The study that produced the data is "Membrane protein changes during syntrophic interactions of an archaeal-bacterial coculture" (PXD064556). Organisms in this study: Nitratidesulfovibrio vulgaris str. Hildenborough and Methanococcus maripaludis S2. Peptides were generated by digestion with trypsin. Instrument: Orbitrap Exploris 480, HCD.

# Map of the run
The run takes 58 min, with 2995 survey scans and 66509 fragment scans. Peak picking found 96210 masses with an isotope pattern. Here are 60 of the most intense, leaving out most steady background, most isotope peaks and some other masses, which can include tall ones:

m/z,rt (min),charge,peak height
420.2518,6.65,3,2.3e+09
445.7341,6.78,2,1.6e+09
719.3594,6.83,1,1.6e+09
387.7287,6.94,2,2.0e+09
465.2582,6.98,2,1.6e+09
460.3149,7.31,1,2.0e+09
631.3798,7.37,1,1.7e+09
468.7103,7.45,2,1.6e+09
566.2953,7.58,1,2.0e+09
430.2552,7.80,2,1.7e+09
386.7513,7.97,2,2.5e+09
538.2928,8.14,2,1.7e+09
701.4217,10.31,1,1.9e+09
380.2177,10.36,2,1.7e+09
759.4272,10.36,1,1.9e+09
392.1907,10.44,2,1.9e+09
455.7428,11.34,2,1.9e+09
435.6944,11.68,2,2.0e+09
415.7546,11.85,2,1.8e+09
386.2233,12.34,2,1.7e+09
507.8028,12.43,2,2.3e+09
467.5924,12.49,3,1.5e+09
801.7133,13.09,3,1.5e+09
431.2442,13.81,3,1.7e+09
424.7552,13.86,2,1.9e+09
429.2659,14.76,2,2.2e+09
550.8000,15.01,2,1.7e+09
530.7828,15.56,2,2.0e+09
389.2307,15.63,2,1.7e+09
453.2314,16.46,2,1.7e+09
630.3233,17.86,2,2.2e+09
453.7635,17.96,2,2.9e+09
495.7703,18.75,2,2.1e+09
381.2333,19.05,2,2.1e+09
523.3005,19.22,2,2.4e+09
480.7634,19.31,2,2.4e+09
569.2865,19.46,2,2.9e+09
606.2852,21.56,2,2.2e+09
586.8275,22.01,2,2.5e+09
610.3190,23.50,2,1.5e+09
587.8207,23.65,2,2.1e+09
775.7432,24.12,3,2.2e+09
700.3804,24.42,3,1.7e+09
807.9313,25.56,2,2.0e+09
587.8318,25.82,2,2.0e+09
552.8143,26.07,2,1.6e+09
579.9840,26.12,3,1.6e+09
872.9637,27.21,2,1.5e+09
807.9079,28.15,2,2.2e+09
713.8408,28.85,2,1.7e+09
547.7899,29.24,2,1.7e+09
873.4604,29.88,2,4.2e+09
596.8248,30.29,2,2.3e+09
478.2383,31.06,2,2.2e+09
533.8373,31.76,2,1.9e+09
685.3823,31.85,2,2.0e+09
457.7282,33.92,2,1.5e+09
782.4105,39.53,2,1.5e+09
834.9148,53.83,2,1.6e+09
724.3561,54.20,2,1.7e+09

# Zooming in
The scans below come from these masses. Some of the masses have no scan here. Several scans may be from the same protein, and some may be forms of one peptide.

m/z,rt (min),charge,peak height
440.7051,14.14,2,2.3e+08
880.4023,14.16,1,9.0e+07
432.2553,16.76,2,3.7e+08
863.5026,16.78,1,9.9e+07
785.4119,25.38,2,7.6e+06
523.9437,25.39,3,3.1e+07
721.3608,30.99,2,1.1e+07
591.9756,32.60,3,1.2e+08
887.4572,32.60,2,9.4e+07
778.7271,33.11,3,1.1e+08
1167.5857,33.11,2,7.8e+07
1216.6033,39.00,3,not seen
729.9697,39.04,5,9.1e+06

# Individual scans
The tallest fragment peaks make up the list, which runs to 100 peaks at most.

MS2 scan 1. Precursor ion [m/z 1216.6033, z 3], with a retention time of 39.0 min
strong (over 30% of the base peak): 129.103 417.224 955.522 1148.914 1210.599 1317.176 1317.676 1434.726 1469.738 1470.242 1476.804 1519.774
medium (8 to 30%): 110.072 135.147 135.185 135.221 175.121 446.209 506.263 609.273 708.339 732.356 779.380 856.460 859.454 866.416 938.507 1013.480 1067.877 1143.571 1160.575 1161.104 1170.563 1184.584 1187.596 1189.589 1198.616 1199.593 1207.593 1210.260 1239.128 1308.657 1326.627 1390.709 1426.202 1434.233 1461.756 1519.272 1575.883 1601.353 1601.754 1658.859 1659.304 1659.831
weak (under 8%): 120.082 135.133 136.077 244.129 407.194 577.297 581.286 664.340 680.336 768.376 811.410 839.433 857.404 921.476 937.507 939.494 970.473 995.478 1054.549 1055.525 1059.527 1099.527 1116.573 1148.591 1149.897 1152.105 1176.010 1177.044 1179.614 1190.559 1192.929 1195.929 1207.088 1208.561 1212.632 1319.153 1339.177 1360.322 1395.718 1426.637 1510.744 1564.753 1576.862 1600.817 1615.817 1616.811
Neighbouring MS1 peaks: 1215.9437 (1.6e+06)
Potential peptides: {"AMKDYVASFPYAAIARDQLAHGVAELSTHDNQR via the M+2 peak": 0.45, "AMKDYVASFPYAAIARDQ[Deamidated]LAHGVAELSTHDNQR via the M+1 peak": 0.45}
Deamidation and a 13C precursor both add about 1 Da.
Annotation (top candidate): 110.072 is imm H; 120.082 is imm F; 136.077 is imm Y; 175.121 is y1; 407.194 is int(KDY); 417.224 is y3; 446.209 is b4; 506.263 is int(KDYV); 609.273 is b5; 708.339 is b6; 732.356 is y13²⁺; 779.380 is b7; 866.416 is b8; 970.473 is y8; 995.478 is b9-H2O; 1013.480 is b9; 1059.527 is y19²⁺; 1099.527 is y9; 1160.575 is b21²⁺; 1170.563 is y10; 1210.260 is p-NH3³⁺; 1210.599 is p-NH3³⁺ 13C; 1308.657 is y24-NH3²⁺; 1317.176 is y24²⁺; 1317.676 is y24²⁺ 13C; 1326.627 is y12; 1390.709 is y25²⁺; 1434.233 is y26²⁺; 1434.726 is y26²⁺ 13C; 1469.738 is y27²⁺; 1470.242 is y27²⁺ 13C; 1510.744 is b14-H2O; 1519.272 is y28²⁺; 1519.774 is y28²⁺ 13C; 1600.817 is y29²⁺

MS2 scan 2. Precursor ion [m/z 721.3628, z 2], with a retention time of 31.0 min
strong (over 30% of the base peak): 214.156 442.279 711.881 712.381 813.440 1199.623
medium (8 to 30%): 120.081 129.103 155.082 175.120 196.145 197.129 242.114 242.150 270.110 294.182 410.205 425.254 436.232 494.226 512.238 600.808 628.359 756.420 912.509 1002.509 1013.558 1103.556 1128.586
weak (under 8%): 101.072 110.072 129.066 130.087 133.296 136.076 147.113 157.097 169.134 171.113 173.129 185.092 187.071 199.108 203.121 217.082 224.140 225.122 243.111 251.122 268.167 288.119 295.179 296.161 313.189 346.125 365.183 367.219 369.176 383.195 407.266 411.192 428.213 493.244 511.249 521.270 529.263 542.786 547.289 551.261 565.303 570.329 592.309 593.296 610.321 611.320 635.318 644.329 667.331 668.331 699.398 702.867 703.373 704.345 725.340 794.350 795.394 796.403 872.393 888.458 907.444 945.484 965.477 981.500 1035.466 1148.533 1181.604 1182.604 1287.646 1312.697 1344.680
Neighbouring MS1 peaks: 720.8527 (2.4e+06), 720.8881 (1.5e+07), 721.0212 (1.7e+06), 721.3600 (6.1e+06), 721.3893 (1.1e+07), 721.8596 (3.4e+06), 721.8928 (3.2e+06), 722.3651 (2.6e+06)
Potential peptides: {"PGSPTGGGNFYIFK": 0.99}
Annotation: 120.081 is imm F; 129.103 is y1-H2O; 130.087 is y1-NH3; 136.076 is imm Y; 147.113 is y1; 155.082 is b2; 242.114 is b3; 294.182 is y2; 407.266 is y3; 493.244 is y9-NH3²⁺; 570.329 is y4; 600.808 is y11²⁺; 635.318 is y12-H2O²⁺; 644.329 is y12²⁺; 872.393 is b10; 888.458 is y7; 945.484 is y8; 1002.509 is y9; 1035.466 is b11; 1103.556 is y10; 1148.533 is b12; 1182.604 is y11-H2O; 1287.646 is y12

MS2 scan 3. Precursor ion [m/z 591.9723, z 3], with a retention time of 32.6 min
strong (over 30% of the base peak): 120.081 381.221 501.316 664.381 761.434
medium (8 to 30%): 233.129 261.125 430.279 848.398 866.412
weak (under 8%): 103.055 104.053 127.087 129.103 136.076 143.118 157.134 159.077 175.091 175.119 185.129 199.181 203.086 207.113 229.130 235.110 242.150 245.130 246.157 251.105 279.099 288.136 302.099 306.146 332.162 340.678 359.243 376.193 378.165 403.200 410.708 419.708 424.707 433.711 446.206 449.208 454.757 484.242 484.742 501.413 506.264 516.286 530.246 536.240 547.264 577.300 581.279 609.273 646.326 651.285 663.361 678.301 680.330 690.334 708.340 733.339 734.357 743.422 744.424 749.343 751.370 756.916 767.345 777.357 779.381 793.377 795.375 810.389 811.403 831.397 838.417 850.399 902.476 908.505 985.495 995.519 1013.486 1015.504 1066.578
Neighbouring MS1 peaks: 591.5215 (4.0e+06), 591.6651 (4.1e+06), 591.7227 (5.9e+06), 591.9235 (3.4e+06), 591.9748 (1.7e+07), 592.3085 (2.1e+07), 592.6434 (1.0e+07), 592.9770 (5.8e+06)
Potential peptides: {"AMKDYVASFPYAAIAR": 0.99}
Annotation: 104.053 is imm M; 120.081 is imm F; 136.076 is imm Y; 157.134 is int(AI-CO); 159.077 is int(AS); 175.091 is a2; 175.119 is y1; 185.129 is int(AI); 203.086 is b2; 207.113 is int(SF-CO); 229.130 is y2-NH3; 233.129 is int(PY-CO); 235.110 is int(SF); 245.130 is int(FP); 246.157 is y2; 251.105 is int(DY-CO); 261.125 is int(PY); 279.099 is int(DY); 288.136 is int(ASF-H2O); 306.146 is int(ASF); 332.162 is int(SFP); 359.243 is y3; 378.165 is int(DYV); 381.221 is y7²⁺; 403.200 is int(ASFP); 424.707 is b8-H2O²⁺; 430.279 is y4; 433.711 is b8²⁺; 446.206 is b4; 449.208 is int(DYVA); 454.757 is y8²⁺; 501.316 is y5; 506.264 is int(KDYV); 516.286 is int(PYAAI); 547.264 is b10-NH3²⁺; 581.279 is a5; 609.273 is b5; 664.381 is y6; 690.334 is b6-H2O; 708.340 is b6; 761.434 is y7; 779.381 is b7; 838.417 is a8; 848.398 is b8-H2O; 866.412 is b8; 908.505 is y8; 1013.486 is b9; 1066.578 is y10

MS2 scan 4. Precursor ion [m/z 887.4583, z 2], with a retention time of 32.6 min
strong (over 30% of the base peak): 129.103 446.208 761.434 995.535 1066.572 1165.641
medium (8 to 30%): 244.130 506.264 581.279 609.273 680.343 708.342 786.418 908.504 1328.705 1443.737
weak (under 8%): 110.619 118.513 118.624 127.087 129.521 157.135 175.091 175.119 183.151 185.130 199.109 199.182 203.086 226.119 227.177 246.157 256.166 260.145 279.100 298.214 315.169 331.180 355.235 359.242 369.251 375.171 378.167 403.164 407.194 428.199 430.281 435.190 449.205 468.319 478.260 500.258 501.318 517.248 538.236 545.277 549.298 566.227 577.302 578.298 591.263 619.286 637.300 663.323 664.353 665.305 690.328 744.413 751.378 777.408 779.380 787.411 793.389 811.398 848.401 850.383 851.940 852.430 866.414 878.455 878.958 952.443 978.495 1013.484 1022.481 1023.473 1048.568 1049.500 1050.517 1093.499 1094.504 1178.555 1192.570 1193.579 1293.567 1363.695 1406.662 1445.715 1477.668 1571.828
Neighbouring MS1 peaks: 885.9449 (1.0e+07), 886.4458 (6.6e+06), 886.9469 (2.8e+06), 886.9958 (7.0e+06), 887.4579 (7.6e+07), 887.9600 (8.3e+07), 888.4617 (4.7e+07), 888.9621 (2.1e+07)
Same neutral mass as scan 3, in a different charge state and at about the same time. Shared peaks include scan 3's y1, y2, y3, y4, y5, y7, y8 and y10.
Potential peptides: {"AMKDYVASFPYAAIAR": 0.99}
Annotation: 175.091 is a2; 175.119 is y1; 203.086 is b2; 244.130 is int(KD); 246.157 is y2; 256.166 is int(AAI); 260.145 is int(MK); 279.100 is int(DY); 331.180 is b3; 359.242 is y3; 375.171 is int(MKD); 378.167 is int(DYV); 407.194 is int(KDY); 428.199 is b4-H2O; 430.281 is y4; 446.208 is b4; 449.205 is int(DYVA); 501.318 is y5; 506.264 is int(KDYV); 538.236 is int(MKDY); 581.279 is a5; 591.263 is b5-H2O; 609.273 is b5; 637.300 is b11²⁺; 680.343 is a6; 690.328 is b6-H2O; 708.342 is b6; 744.413 is y7-NH3; 761.434 is y7; 777.408 is y14-H2O²⁺; 779.380 is b7; 786.418 is y14²⁺; 848.401 is b8-H2O; 851.940 is y15²⁺; 866.414 is b8; 878.455 is p-H2O²⁺; 908.504 is y8; 995.535 is y9; 1013.484 is b9; 1048.568 is y10-H2O; 1066.572 is y10; 1093.499 is b10-NH3; 1165.641 is y11; 1328.705 is y12; 1443.737 is y13; 1571.828 is y14
Probably mixed in: LALALDEPNESDNVFK, charge 2, m/z 887.95; its peaks: 185.130 is b2; 298.214 is b3; 369.251 is b4; 952.443 is y8; 1049.500 is y9; 1293.567 is y11

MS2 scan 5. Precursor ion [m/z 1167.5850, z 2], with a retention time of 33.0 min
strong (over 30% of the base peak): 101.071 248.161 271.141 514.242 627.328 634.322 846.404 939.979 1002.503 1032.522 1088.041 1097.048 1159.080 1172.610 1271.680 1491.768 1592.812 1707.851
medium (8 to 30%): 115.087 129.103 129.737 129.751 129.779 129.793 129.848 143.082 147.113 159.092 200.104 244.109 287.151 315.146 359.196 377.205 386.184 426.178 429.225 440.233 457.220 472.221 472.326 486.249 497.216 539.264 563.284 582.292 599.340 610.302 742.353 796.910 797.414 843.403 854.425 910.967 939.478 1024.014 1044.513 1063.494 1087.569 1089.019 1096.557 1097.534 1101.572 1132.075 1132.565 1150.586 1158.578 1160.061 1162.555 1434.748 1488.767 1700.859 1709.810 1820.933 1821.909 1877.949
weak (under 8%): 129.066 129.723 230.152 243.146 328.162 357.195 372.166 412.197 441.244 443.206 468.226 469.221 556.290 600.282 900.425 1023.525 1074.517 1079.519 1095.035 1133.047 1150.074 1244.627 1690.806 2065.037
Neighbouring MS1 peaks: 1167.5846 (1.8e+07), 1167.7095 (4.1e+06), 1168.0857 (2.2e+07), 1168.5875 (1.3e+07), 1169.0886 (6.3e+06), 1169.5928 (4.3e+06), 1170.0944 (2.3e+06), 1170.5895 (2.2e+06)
Potential peptides: {"AAQWGIDTGYVAVRPDAWETK": 0.99}
Annotation: 101.071 is imm Q; 115.087 is a2; 129.103 is y1-H2O; 143.082 is b2; 147.113 is y1; 159.092 is imm W; 200.104 is int(AQ); 230.152 is y2-H2O; 243.146 is a3; 244.109 is int(WG); 248.161 is y2; 271.141 is b3; 287.151 is int(QW-CO); 315.146 is int(QW); 357.195 is int(WGI); 359.196 is y3-H2O; 372.166 is int(QWG); 377.205 is y3; 386.184 is int(AQW); 429.225 is a4; 443.206 is int(AQWG); 457.220 is b4; 472.221 is int(WGID); 486.249 is a5; 497.216 is b5-NH3; 514.242 is b5; 563.284 is y4; 610.302 is b6-NH3; 627.328 is b6; 634.322 is y5; 742.353 is b7; 796.910 is y14²⁺; 797.414 is y14²⁺ 13C; 843.403 is b8; 846.404 is y7; 854.425 is y15²⁺; 900.425 is b9; 910.967 is y16²⁺; 939.478 is y17²⁺; 939.979 is y17²⁺ 13C; 1002.503 is y8; 1032.522 is y18²⁺; 1063.494 is b10; 1088.041 is y19-NH3²⁺; 1096.557 is y19²⁺; 1101.572 is y9; 1132.075 is y20²⁺; 1158.578 is p-H2O²⁺; 1159.080 is p-NH3²⁺; 1162.555 is b11; 1172.610 is y10; 1271.680 is y11; 1434.748 is y12; 1488.767 is b14; 1491.768 is y13; 1592.812 is y14; 1690.806 is y15-NH3; 1700.859 is b16; 1707.851 is y15; 1820.933 is y16; 1877.949 is y17

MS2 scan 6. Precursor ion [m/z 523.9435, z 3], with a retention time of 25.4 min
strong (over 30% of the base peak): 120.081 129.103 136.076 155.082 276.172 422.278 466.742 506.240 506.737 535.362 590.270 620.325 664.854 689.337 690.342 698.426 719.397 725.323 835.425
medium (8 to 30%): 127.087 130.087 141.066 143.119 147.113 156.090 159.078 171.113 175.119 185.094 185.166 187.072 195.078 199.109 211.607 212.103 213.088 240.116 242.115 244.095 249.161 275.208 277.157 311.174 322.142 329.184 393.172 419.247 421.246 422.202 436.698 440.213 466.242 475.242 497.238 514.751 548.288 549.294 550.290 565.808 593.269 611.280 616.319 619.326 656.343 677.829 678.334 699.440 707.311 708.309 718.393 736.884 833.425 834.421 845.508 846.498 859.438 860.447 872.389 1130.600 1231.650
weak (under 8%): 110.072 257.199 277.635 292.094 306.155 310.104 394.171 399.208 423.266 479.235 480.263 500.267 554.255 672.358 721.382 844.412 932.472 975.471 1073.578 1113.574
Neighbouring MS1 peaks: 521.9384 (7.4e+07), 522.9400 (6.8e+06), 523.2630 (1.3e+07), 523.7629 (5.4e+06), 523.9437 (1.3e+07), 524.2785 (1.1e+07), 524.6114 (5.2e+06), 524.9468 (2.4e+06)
Compared with scan 2, the neutral mass is about 128.10 Da heavier. The peaks in common include that scan's b2, b3, b10 and y1. Shifted by that mass: that scan's y2 to 422.278 (y3 here), y3 to 535.362 (y4 here), y4 to 698.426 (y5 here), y8 to 1073.578 (y9 here), y9 to 1130.600 (y10 here).
Potential peptides: {"PGSPTGGGNFYIFKK": 0.99}
Annotation: 120.081 is imm F; 127.087 is a2; 129.103 is y1-H2O; 130.087 is y1-NH3; 136.076 is imm Y; 147.113 is y1; 155.082 is b2; 242.115 is b3; 257.199 is y2-H2O; 275.208 is y2; 422.202 is b5-H2O; 422.278 is y3; 440.213 is b5; 497.238 is b6; 500.267 is y8-NH3²⁺; 535.362 is y4; 554.255 is b7; 565.808 is y10²⁺; 593.269 is b8-H2O; 611.280 is b8; 616.319 is y11²⁺; 656.343 is y12-NH3²⁺; 664.854 is y12²⁺; 698.426 is y5; 707.311 is b9-H2O; 725.323 is b9; 736.884 is y14²⁺; 872.389 is b10; 1073.578 is y9; 1113.574 is y10-NH3; 1130.600 is y10; 1231.650 is y11

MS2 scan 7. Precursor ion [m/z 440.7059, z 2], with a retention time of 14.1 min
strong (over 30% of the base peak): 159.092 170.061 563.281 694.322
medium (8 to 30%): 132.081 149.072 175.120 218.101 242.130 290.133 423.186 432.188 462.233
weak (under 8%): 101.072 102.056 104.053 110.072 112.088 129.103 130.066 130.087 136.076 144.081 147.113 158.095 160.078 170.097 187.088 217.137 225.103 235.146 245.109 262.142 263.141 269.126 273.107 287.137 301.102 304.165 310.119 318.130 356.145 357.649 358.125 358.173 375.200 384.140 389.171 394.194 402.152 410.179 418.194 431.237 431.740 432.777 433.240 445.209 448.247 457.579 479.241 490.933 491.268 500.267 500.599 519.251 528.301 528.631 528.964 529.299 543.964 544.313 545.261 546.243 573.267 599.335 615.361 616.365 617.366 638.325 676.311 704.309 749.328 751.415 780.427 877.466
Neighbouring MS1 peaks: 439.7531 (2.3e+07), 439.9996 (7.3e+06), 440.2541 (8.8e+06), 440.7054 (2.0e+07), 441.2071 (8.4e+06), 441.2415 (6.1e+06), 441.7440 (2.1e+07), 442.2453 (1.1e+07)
Potential peptides: {"WMTSAER": 0.99}
Annotation: 102.056 is imm E; 104.053 is imm M; 112.088 is imm R-NH3; 158.095 is y1-NH3; 159.092 is imm W; 175.120 is y1; 287.137 is y2-NH3; 290.133 is a2; 304.165 is y2; 318.130 is b2; 358.173 is y3-NH3; 375.200 is y3; 389.171 is int(TSAE); 432.188 is p-NH3²⁺; 445.209 is y4-NH3; 462.233 is y4; 563.281 is y5; 676.311 is y6-H2O; 694.322 is y6

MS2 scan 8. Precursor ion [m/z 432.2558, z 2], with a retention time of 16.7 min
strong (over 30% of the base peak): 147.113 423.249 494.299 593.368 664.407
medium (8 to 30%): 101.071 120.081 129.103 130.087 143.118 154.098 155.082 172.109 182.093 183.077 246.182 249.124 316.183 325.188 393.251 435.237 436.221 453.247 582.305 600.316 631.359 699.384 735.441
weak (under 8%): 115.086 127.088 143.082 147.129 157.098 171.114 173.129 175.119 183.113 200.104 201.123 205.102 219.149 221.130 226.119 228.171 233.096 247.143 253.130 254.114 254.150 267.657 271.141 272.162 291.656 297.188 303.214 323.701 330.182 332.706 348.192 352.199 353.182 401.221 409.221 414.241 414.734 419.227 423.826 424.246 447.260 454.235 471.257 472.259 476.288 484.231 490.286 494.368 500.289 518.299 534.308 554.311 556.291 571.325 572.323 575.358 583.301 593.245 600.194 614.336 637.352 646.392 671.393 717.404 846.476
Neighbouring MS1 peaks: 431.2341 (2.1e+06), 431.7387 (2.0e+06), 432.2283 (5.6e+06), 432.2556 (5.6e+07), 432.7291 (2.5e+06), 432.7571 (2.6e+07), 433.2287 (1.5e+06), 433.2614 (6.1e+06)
Potential peptides: {"QAAVTFVK": 0.99}
Annotation: 101.071 is a1; 115.086 is int(AA-CO); 120.081 is imm F; 129.103 is y1-H2O; 130.087 is y1-NH3; 143.082 is int(AA); 143.118 is int(AV-CO); 147.113 is y1; 171.114 is int(AV); 172.109 is a2; 173.129 is int(VT-CO); 182.093 is b2-H2O; 183.077 is b2-NH3; 183.113 is int(VT-H2O); 200.104 is b2; 201.123 is int(VT); 219.149 is int(FV-CO); 221.130 is int(TF-CO); 228.171 is y2-H2O; 246.182 is y2; 247.143 is int(FV); 249.124 is int(TF); 253.130 is b3-H2O; 254.114 is b3-NH3; 254.150 is int(AVT-H2O); 271.141 is b3; 272.162 is int(AVT); 297.188 is y5²⁺; 323.701 is y6-H2O²⁺; 330.182 is int(VTF-H2O); 332.706 is y6²⁺; 348.192 is int(VTF); 352.199 is b4-H2O; 353.182 is b4-NH3; 393.251 is y3; 423.249 is p-H2O²⁺; 447.260 is int(VTFV); 453.247 is b5-H2O; 454.235 is b5-NH3; 471.257 is b5; 476.288 is y4-H2O; 494.299 is y4; 575.358 is y5-H2O; 593.368 is y5; 600.316 is b6-H2O; 646.392 is y6-H2O; 664.407 is y6; 699.384 is b7-H2O; 735.441 is y7

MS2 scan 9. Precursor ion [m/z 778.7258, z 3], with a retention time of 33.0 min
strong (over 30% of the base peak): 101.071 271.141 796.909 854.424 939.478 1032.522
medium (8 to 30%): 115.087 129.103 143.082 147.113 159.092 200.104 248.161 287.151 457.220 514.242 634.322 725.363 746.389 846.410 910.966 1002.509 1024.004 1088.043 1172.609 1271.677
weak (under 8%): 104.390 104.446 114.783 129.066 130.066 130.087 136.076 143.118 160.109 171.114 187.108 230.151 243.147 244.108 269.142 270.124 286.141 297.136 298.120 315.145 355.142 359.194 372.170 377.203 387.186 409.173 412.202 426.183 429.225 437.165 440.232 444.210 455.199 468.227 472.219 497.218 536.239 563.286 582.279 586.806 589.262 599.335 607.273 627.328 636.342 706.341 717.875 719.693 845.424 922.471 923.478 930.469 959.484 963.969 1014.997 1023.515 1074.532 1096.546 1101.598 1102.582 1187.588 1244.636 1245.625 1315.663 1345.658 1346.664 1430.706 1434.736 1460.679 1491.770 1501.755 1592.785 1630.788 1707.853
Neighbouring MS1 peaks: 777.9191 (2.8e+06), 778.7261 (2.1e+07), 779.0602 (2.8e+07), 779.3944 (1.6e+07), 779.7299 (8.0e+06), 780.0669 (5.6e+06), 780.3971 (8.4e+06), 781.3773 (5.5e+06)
The same neutral mass as scan 5, in a different charge state and at about the same time. Shared peaks include scan 5's y13, y14²⁺, y15, y15²⁺, y16²⁺, y17²⁺, y18²⁺ and y19²⁺.
Potential peptides: {"AAQWGIDTGYVAVRPDAWETK": 0.99}
Annotation: 101.071 is imm Q; 115.087 is a2; 129.103 is y1-H2O; 130.087 is y1-NH3; 136.076 is imm Y; 143.082 is b2; 143.118 is int(GI-CO); 147.113 is y1; 159.092 is imm W; 171.114 is int(GI); 200.104 is int(AQ); 230.151 is y2-H2O; 243.147 is a3; 244.108 is int(WG); 248.161 is y2; 271.141 is b3; 286.141 is int(GID); 287.151 is int(QW-CO); 315.145 is int(QW); 359.194 is y3-H2O; 372.170 is int(QWG); 377.203 is y3; 387.186 is int(GIDT); 429.225 is a4; 437.165 is int(DTGY); 457.220 is b4; 472.219 is int(WGID); 497.218 is b5-NH3; 514.242 is b5; 563.286 is y4; 586.806 is y10²⁺; 599.335 is a6; 627.328 is b6; 634.322 is y5; 636.342 is y11²⁺; 717.875 is y12²⁺; 746.389 is y13²⁺; 796.909 is y14²⁺; 845.424 is y15-H2O²⁺; 846.410 is y7; 854.424 is y15²⁺; 910.966 is y16²⁺; 930.469 is y17-H2O²⁺; 939.478 is y17²⁺; 1002.509 is y8; 1023.515 is y18-H2O²⁺; 1024.004 is y18-NH3²⁺; 1032.522 is y18²⁺; 1088.043 is y19-NH3²⁺; 1096.546 is y19²⁺; 1172.609 is y10; 1271.677 is y11; 1434.736 is y12; 1491.770 is y13; 1707.853 is y15

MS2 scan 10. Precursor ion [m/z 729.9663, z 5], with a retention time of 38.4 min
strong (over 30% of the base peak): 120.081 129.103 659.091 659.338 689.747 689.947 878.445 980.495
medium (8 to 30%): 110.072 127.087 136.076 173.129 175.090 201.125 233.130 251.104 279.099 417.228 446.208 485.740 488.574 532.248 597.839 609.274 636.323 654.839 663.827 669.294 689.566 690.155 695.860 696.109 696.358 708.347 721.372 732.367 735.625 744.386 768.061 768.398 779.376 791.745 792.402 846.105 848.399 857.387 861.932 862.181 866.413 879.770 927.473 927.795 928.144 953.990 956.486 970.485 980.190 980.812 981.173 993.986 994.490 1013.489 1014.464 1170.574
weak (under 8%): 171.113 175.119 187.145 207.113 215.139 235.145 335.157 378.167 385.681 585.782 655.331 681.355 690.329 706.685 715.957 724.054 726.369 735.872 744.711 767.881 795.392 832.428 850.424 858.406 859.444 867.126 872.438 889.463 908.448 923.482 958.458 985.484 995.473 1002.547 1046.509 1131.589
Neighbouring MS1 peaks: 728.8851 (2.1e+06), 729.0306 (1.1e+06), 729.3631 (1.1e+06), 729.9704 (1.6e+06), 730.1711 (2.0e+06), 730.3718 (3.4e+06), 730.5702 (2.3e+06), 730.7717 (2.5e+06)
Against scan 4, the neutral mass is about 1871.89 Da heavier. Shared peaks include scan 4's b4, b5, b6, b7, b8, b9 and y1.
Potential peptides: {"AMKDYVASFPYAAIARDQLAHGVAELSTHDNQR": 0.99}
Annotation: 110.072 is imm H; 120.081 is imm F; 136.076 is imm Y; 175.090 is a2; 175.119 is y1; 335.157 is y5²⁺; 378.167 is int(DYV); 385.681 is y6²⁺; 417.228 is y3; 446.208 is b4; 485.740 is y8²⁺; 488.574 is y13³⁺; 532.248 is y4; 585.782 is y10²⁺; 609.274 is b5; 663.827 is y12²⁺; 669.294 is y5; 690.329 is b6-H2O; 706.685 is y19³⁺; 708.347 is b6; 726.369 is p-H2O⁵⁺; 732.367 is y13²⁺; 744.386 is y20³⁺; 767.881 is y14²⁺; 768.061 is y21³⁺; 768.398 is y21³⁺ 13C; 779.376 is b7; 791.745 is y22³⁺; 846.105 is y23³⁺; 848.399 is b8-H2O; 857.387 is y7; 866.413 is b8; 878.445 is b16²⁺; 927.473 is y25³⁺; 956.486 is y26³⁺; 970.485 is y8; 985.484 is a9; 995.473 is b9-H2O; 1013.489 is b9; 1170.574 is y10

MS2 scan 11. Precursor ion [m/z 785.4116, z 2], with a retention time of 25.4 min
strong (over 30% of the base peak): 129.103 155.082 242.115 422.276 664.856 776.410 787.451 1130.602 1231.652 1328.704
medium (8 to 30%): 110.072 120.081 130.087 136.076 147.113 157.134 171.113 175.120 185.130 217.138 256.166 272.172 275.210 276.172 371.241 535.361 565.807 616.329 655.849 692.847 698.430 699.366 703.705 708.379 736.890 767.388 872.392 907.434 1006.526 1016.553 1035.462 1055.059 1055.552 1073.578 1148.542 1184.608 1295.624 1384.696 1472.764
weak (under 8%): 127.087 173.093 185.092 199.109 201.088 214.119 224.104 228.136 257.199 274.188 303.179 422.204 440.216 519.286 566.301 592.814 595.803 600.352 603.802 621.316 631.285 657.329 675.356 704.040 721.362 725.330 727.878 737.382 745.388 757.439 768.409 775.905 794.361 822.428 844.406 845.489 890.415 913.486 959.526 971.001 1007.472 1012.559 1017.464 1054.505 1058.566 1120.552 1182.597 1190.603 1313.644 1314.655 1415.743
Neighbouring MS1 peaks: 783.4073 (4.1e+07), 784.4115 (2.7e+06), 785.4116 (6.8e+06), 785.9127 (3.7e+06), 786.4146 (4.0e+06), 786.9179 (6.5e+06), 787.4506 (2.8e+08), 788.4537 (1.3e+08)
The same neutral mass as scan 6, in a different charge state and at about the same time. The peaks in common include that scan's y5, y9, y10, y10²⁺, y11, y11²⁺, y12²⁺ and y14²⁺.
Potential peptides: {"PGSPTGGGNFYIFKK": 0.99}
Annotation: 120.081 is imm F; 127.087 is a2; 129.103 is y1-H2O; 130.087 is y1-NH3; 136.076 is imm Y; 147.113 is y1; 155.082 is b2; 171.113 is int(PT-CO); 185.092 is int(SP); 199.109 is int(PT); 214.119 is a3; 224.104 is b3-H2O; 242.115 is b3; 257.199 is y2-H2O; 275.210 is y2; 276.172 is int(FK); 422.204 is b5-H2O; 422.276 is y3; 440.216 is b5; 535.361 is y4; 565.807 is y10²⁺; 616.329 is y11²⁺; 655.849 is y12-H2O²⁺; 664.856 is y12²⁺; 698.430 is y5; 699.366 is y13-H2O²⁺; 708.379 is y13²⁺; 725.330 is b9; 727.878 is y14-H2O²⁺; 736.890 is y14²⁺; 776.410 is p-H2O²⁺; 845.489 is y6; 872.392 is b10; 959.526 is y7; 1016.553 is y8; 1035.462 is b11; 1073.578 is y9; 1120.552 is a12; 1130.602 is y10; 1148.542 is b12; 1231.652 is y11; 1295.624 is b13; 1328.704 is y12; 1415.743 is y13; 1472.764 is y14

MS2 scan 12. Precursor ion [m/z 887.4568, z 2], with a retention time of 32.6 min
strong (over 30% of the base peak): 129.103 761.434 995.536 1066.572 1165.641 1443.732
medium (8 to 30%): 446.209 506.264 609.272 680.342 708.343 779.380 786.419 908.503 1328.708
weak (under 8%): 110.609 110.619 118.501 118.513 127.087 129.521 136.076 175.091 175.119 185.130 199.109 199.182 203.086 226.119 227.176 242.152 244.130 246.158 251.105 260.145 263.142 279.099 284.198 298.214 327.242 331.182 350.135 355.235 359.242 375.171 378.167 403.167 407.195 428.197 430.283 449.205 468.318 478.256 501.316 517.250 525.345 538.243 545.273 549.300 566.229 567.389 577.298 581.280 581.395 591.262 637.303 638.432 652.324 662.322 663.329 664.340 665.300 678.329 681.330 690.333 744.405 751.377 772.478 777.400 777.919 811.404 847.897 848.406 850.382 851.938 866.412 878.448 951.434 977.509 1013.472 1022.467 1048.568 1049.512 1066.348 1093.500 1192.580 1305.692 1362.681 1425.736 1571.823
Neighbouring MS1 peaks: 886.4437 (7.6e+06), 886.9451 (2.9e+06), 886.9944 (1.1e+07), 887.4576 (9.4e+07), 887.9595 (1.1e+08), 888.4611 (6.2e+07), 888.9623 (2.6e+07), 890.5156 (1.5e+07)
Same precursor as scan 4 and at about the same time. The peaks in common include that scan's y9, y10, y11, y12, y13, y14, y14²⁺ and y15²⁺.
Potential peptides: {"AMKDYVASFPYAAIAR": 0.99}
Annotation: 136.076 is imm Y; 175.091 is a2; 175.119 is y1; 185.130 is int(AI); 203.086 is b2; 244.130 is int(KD); 246.158 is y2; 251.105 is int(DY-CO); 260.145 is int(MK); 263.142 is int(YV); 279.099 is int(DY); 331.182 is b3; 359.242 is y3; 375.171 is int(MKD); 378.167 is int(DYV); 407.195 is int(KDY); 428.197 is b4-H2O; 430.283 is y4; 446.209 is b4; 449.205 is int(DYVA); 501.316 is y5; 506.264 is int(KDYV); 581.280 is a5; 591.262 is b5-H2O; 609.272 is b5; 637.303 is b11²⁺; 680.342 is a6; 690.333 is b6-H2O; 708.343 is b6; 744.405 is y7-NH3; 761.434 is y7; 779.380 is b7; 786.419 is y14²⁺; 848.406 is b8-H2O; 851.938 is y15²⁺; 866.412 is b8; 878.448 is p-H2O²⁺; 908.503 is y8; 995.536 is y9; 1013.472 is b9; 1048.568 is y10-H2O; 1066.572 is y10; 1093.500 is b10-NH3; 1165.641 is y11; 1328.708 is y12; 1443.732 is y13; 1571.823 is y14
Probably mixed in: LIAIGIVAATGDETATEK, charge 2, m/z 886.99; its peaks: 227.176 is b2; 298.214 is b3; 468.318 is b5; 678.329 is y6; 850.382 is y8; 951.434 is y9; 1022.467 is y10; 1192.580 is y12; 1362.681 is y14

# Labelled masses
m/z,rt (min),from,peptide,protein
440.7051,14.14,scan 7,WMTSAER,"ABC transporter, periplasmic substrate-binding protein (Q725I7)"
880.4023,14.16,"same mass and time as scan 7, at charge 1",WMTSAER,"ABC transporter, periplasmic substrate-binding protein (Q725I7)"
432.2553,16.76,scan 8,QAAVTFVK,"ABC transporter, periplasmic substrate-binding protein (Q725I7)"
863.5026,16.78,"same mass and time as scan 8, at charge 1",QAAVTFVK,"ABC transporter, periplasmic substrate-binding protein (Q725I7)"
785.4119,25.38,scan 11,PGSPTGGGNFYIFKK,"ABC transporter, periplasmic substrate-binding protein (Q725I7)"
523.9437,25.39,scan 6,PGSPTGGGNFYIFKK,"ABC transporter, periplasmic substrate-binding protein (Q725I7)"
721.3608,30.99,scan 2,PGSPTGGGNFYIFK,"ABC transporter, periplasmic substrate-binding protein (Q725I7)"
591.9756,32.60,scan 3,AMKDYVASFPYAAIAR,"ABC transporter, periplasmic substrate-binding protein (Q725I7)"
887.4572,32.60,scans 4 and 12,AMKDYVASFPYAAIAR,"ABC transporter, periplasmic substrate-binding protein (Q725I7)"
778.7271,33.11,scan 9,AAQWGIDTGYVAVRPDAWETK,"ABC transporter, periplasmic substrate-binding protein (Q725I7)"
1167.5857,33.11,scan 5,AAQWGIDTGYVAVRPDAWETK,"ABC transporter, periplasmic substrate-binding protein (Q725I7)"
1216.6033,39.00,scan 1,AMKDYVASFPYAAIARDQLAHGVAELSTHDNQR via the M+2 peak (uncertain),"ABC transporter, periplasmic substrate-binding protein (Q725I7)"
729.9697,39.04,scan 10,AMKDYVASFPYAAIARDQLAHGVAELSTHDNQR,"ABC transporter, periplasmic substrate-binding protein (Q725I7)"

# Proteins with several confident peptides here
- Scans 1, 2, 3, 4, 5, 6, 7, 8, 9, 10, 11 and 12: 7 peptides of ABC transporter, periplasmic substrate-binding protein (DVU_3162, Q725I7, Nitratidesulfovibrio vulgaris). These scans cover residues 303-317 and 324-392 of its 431 residues.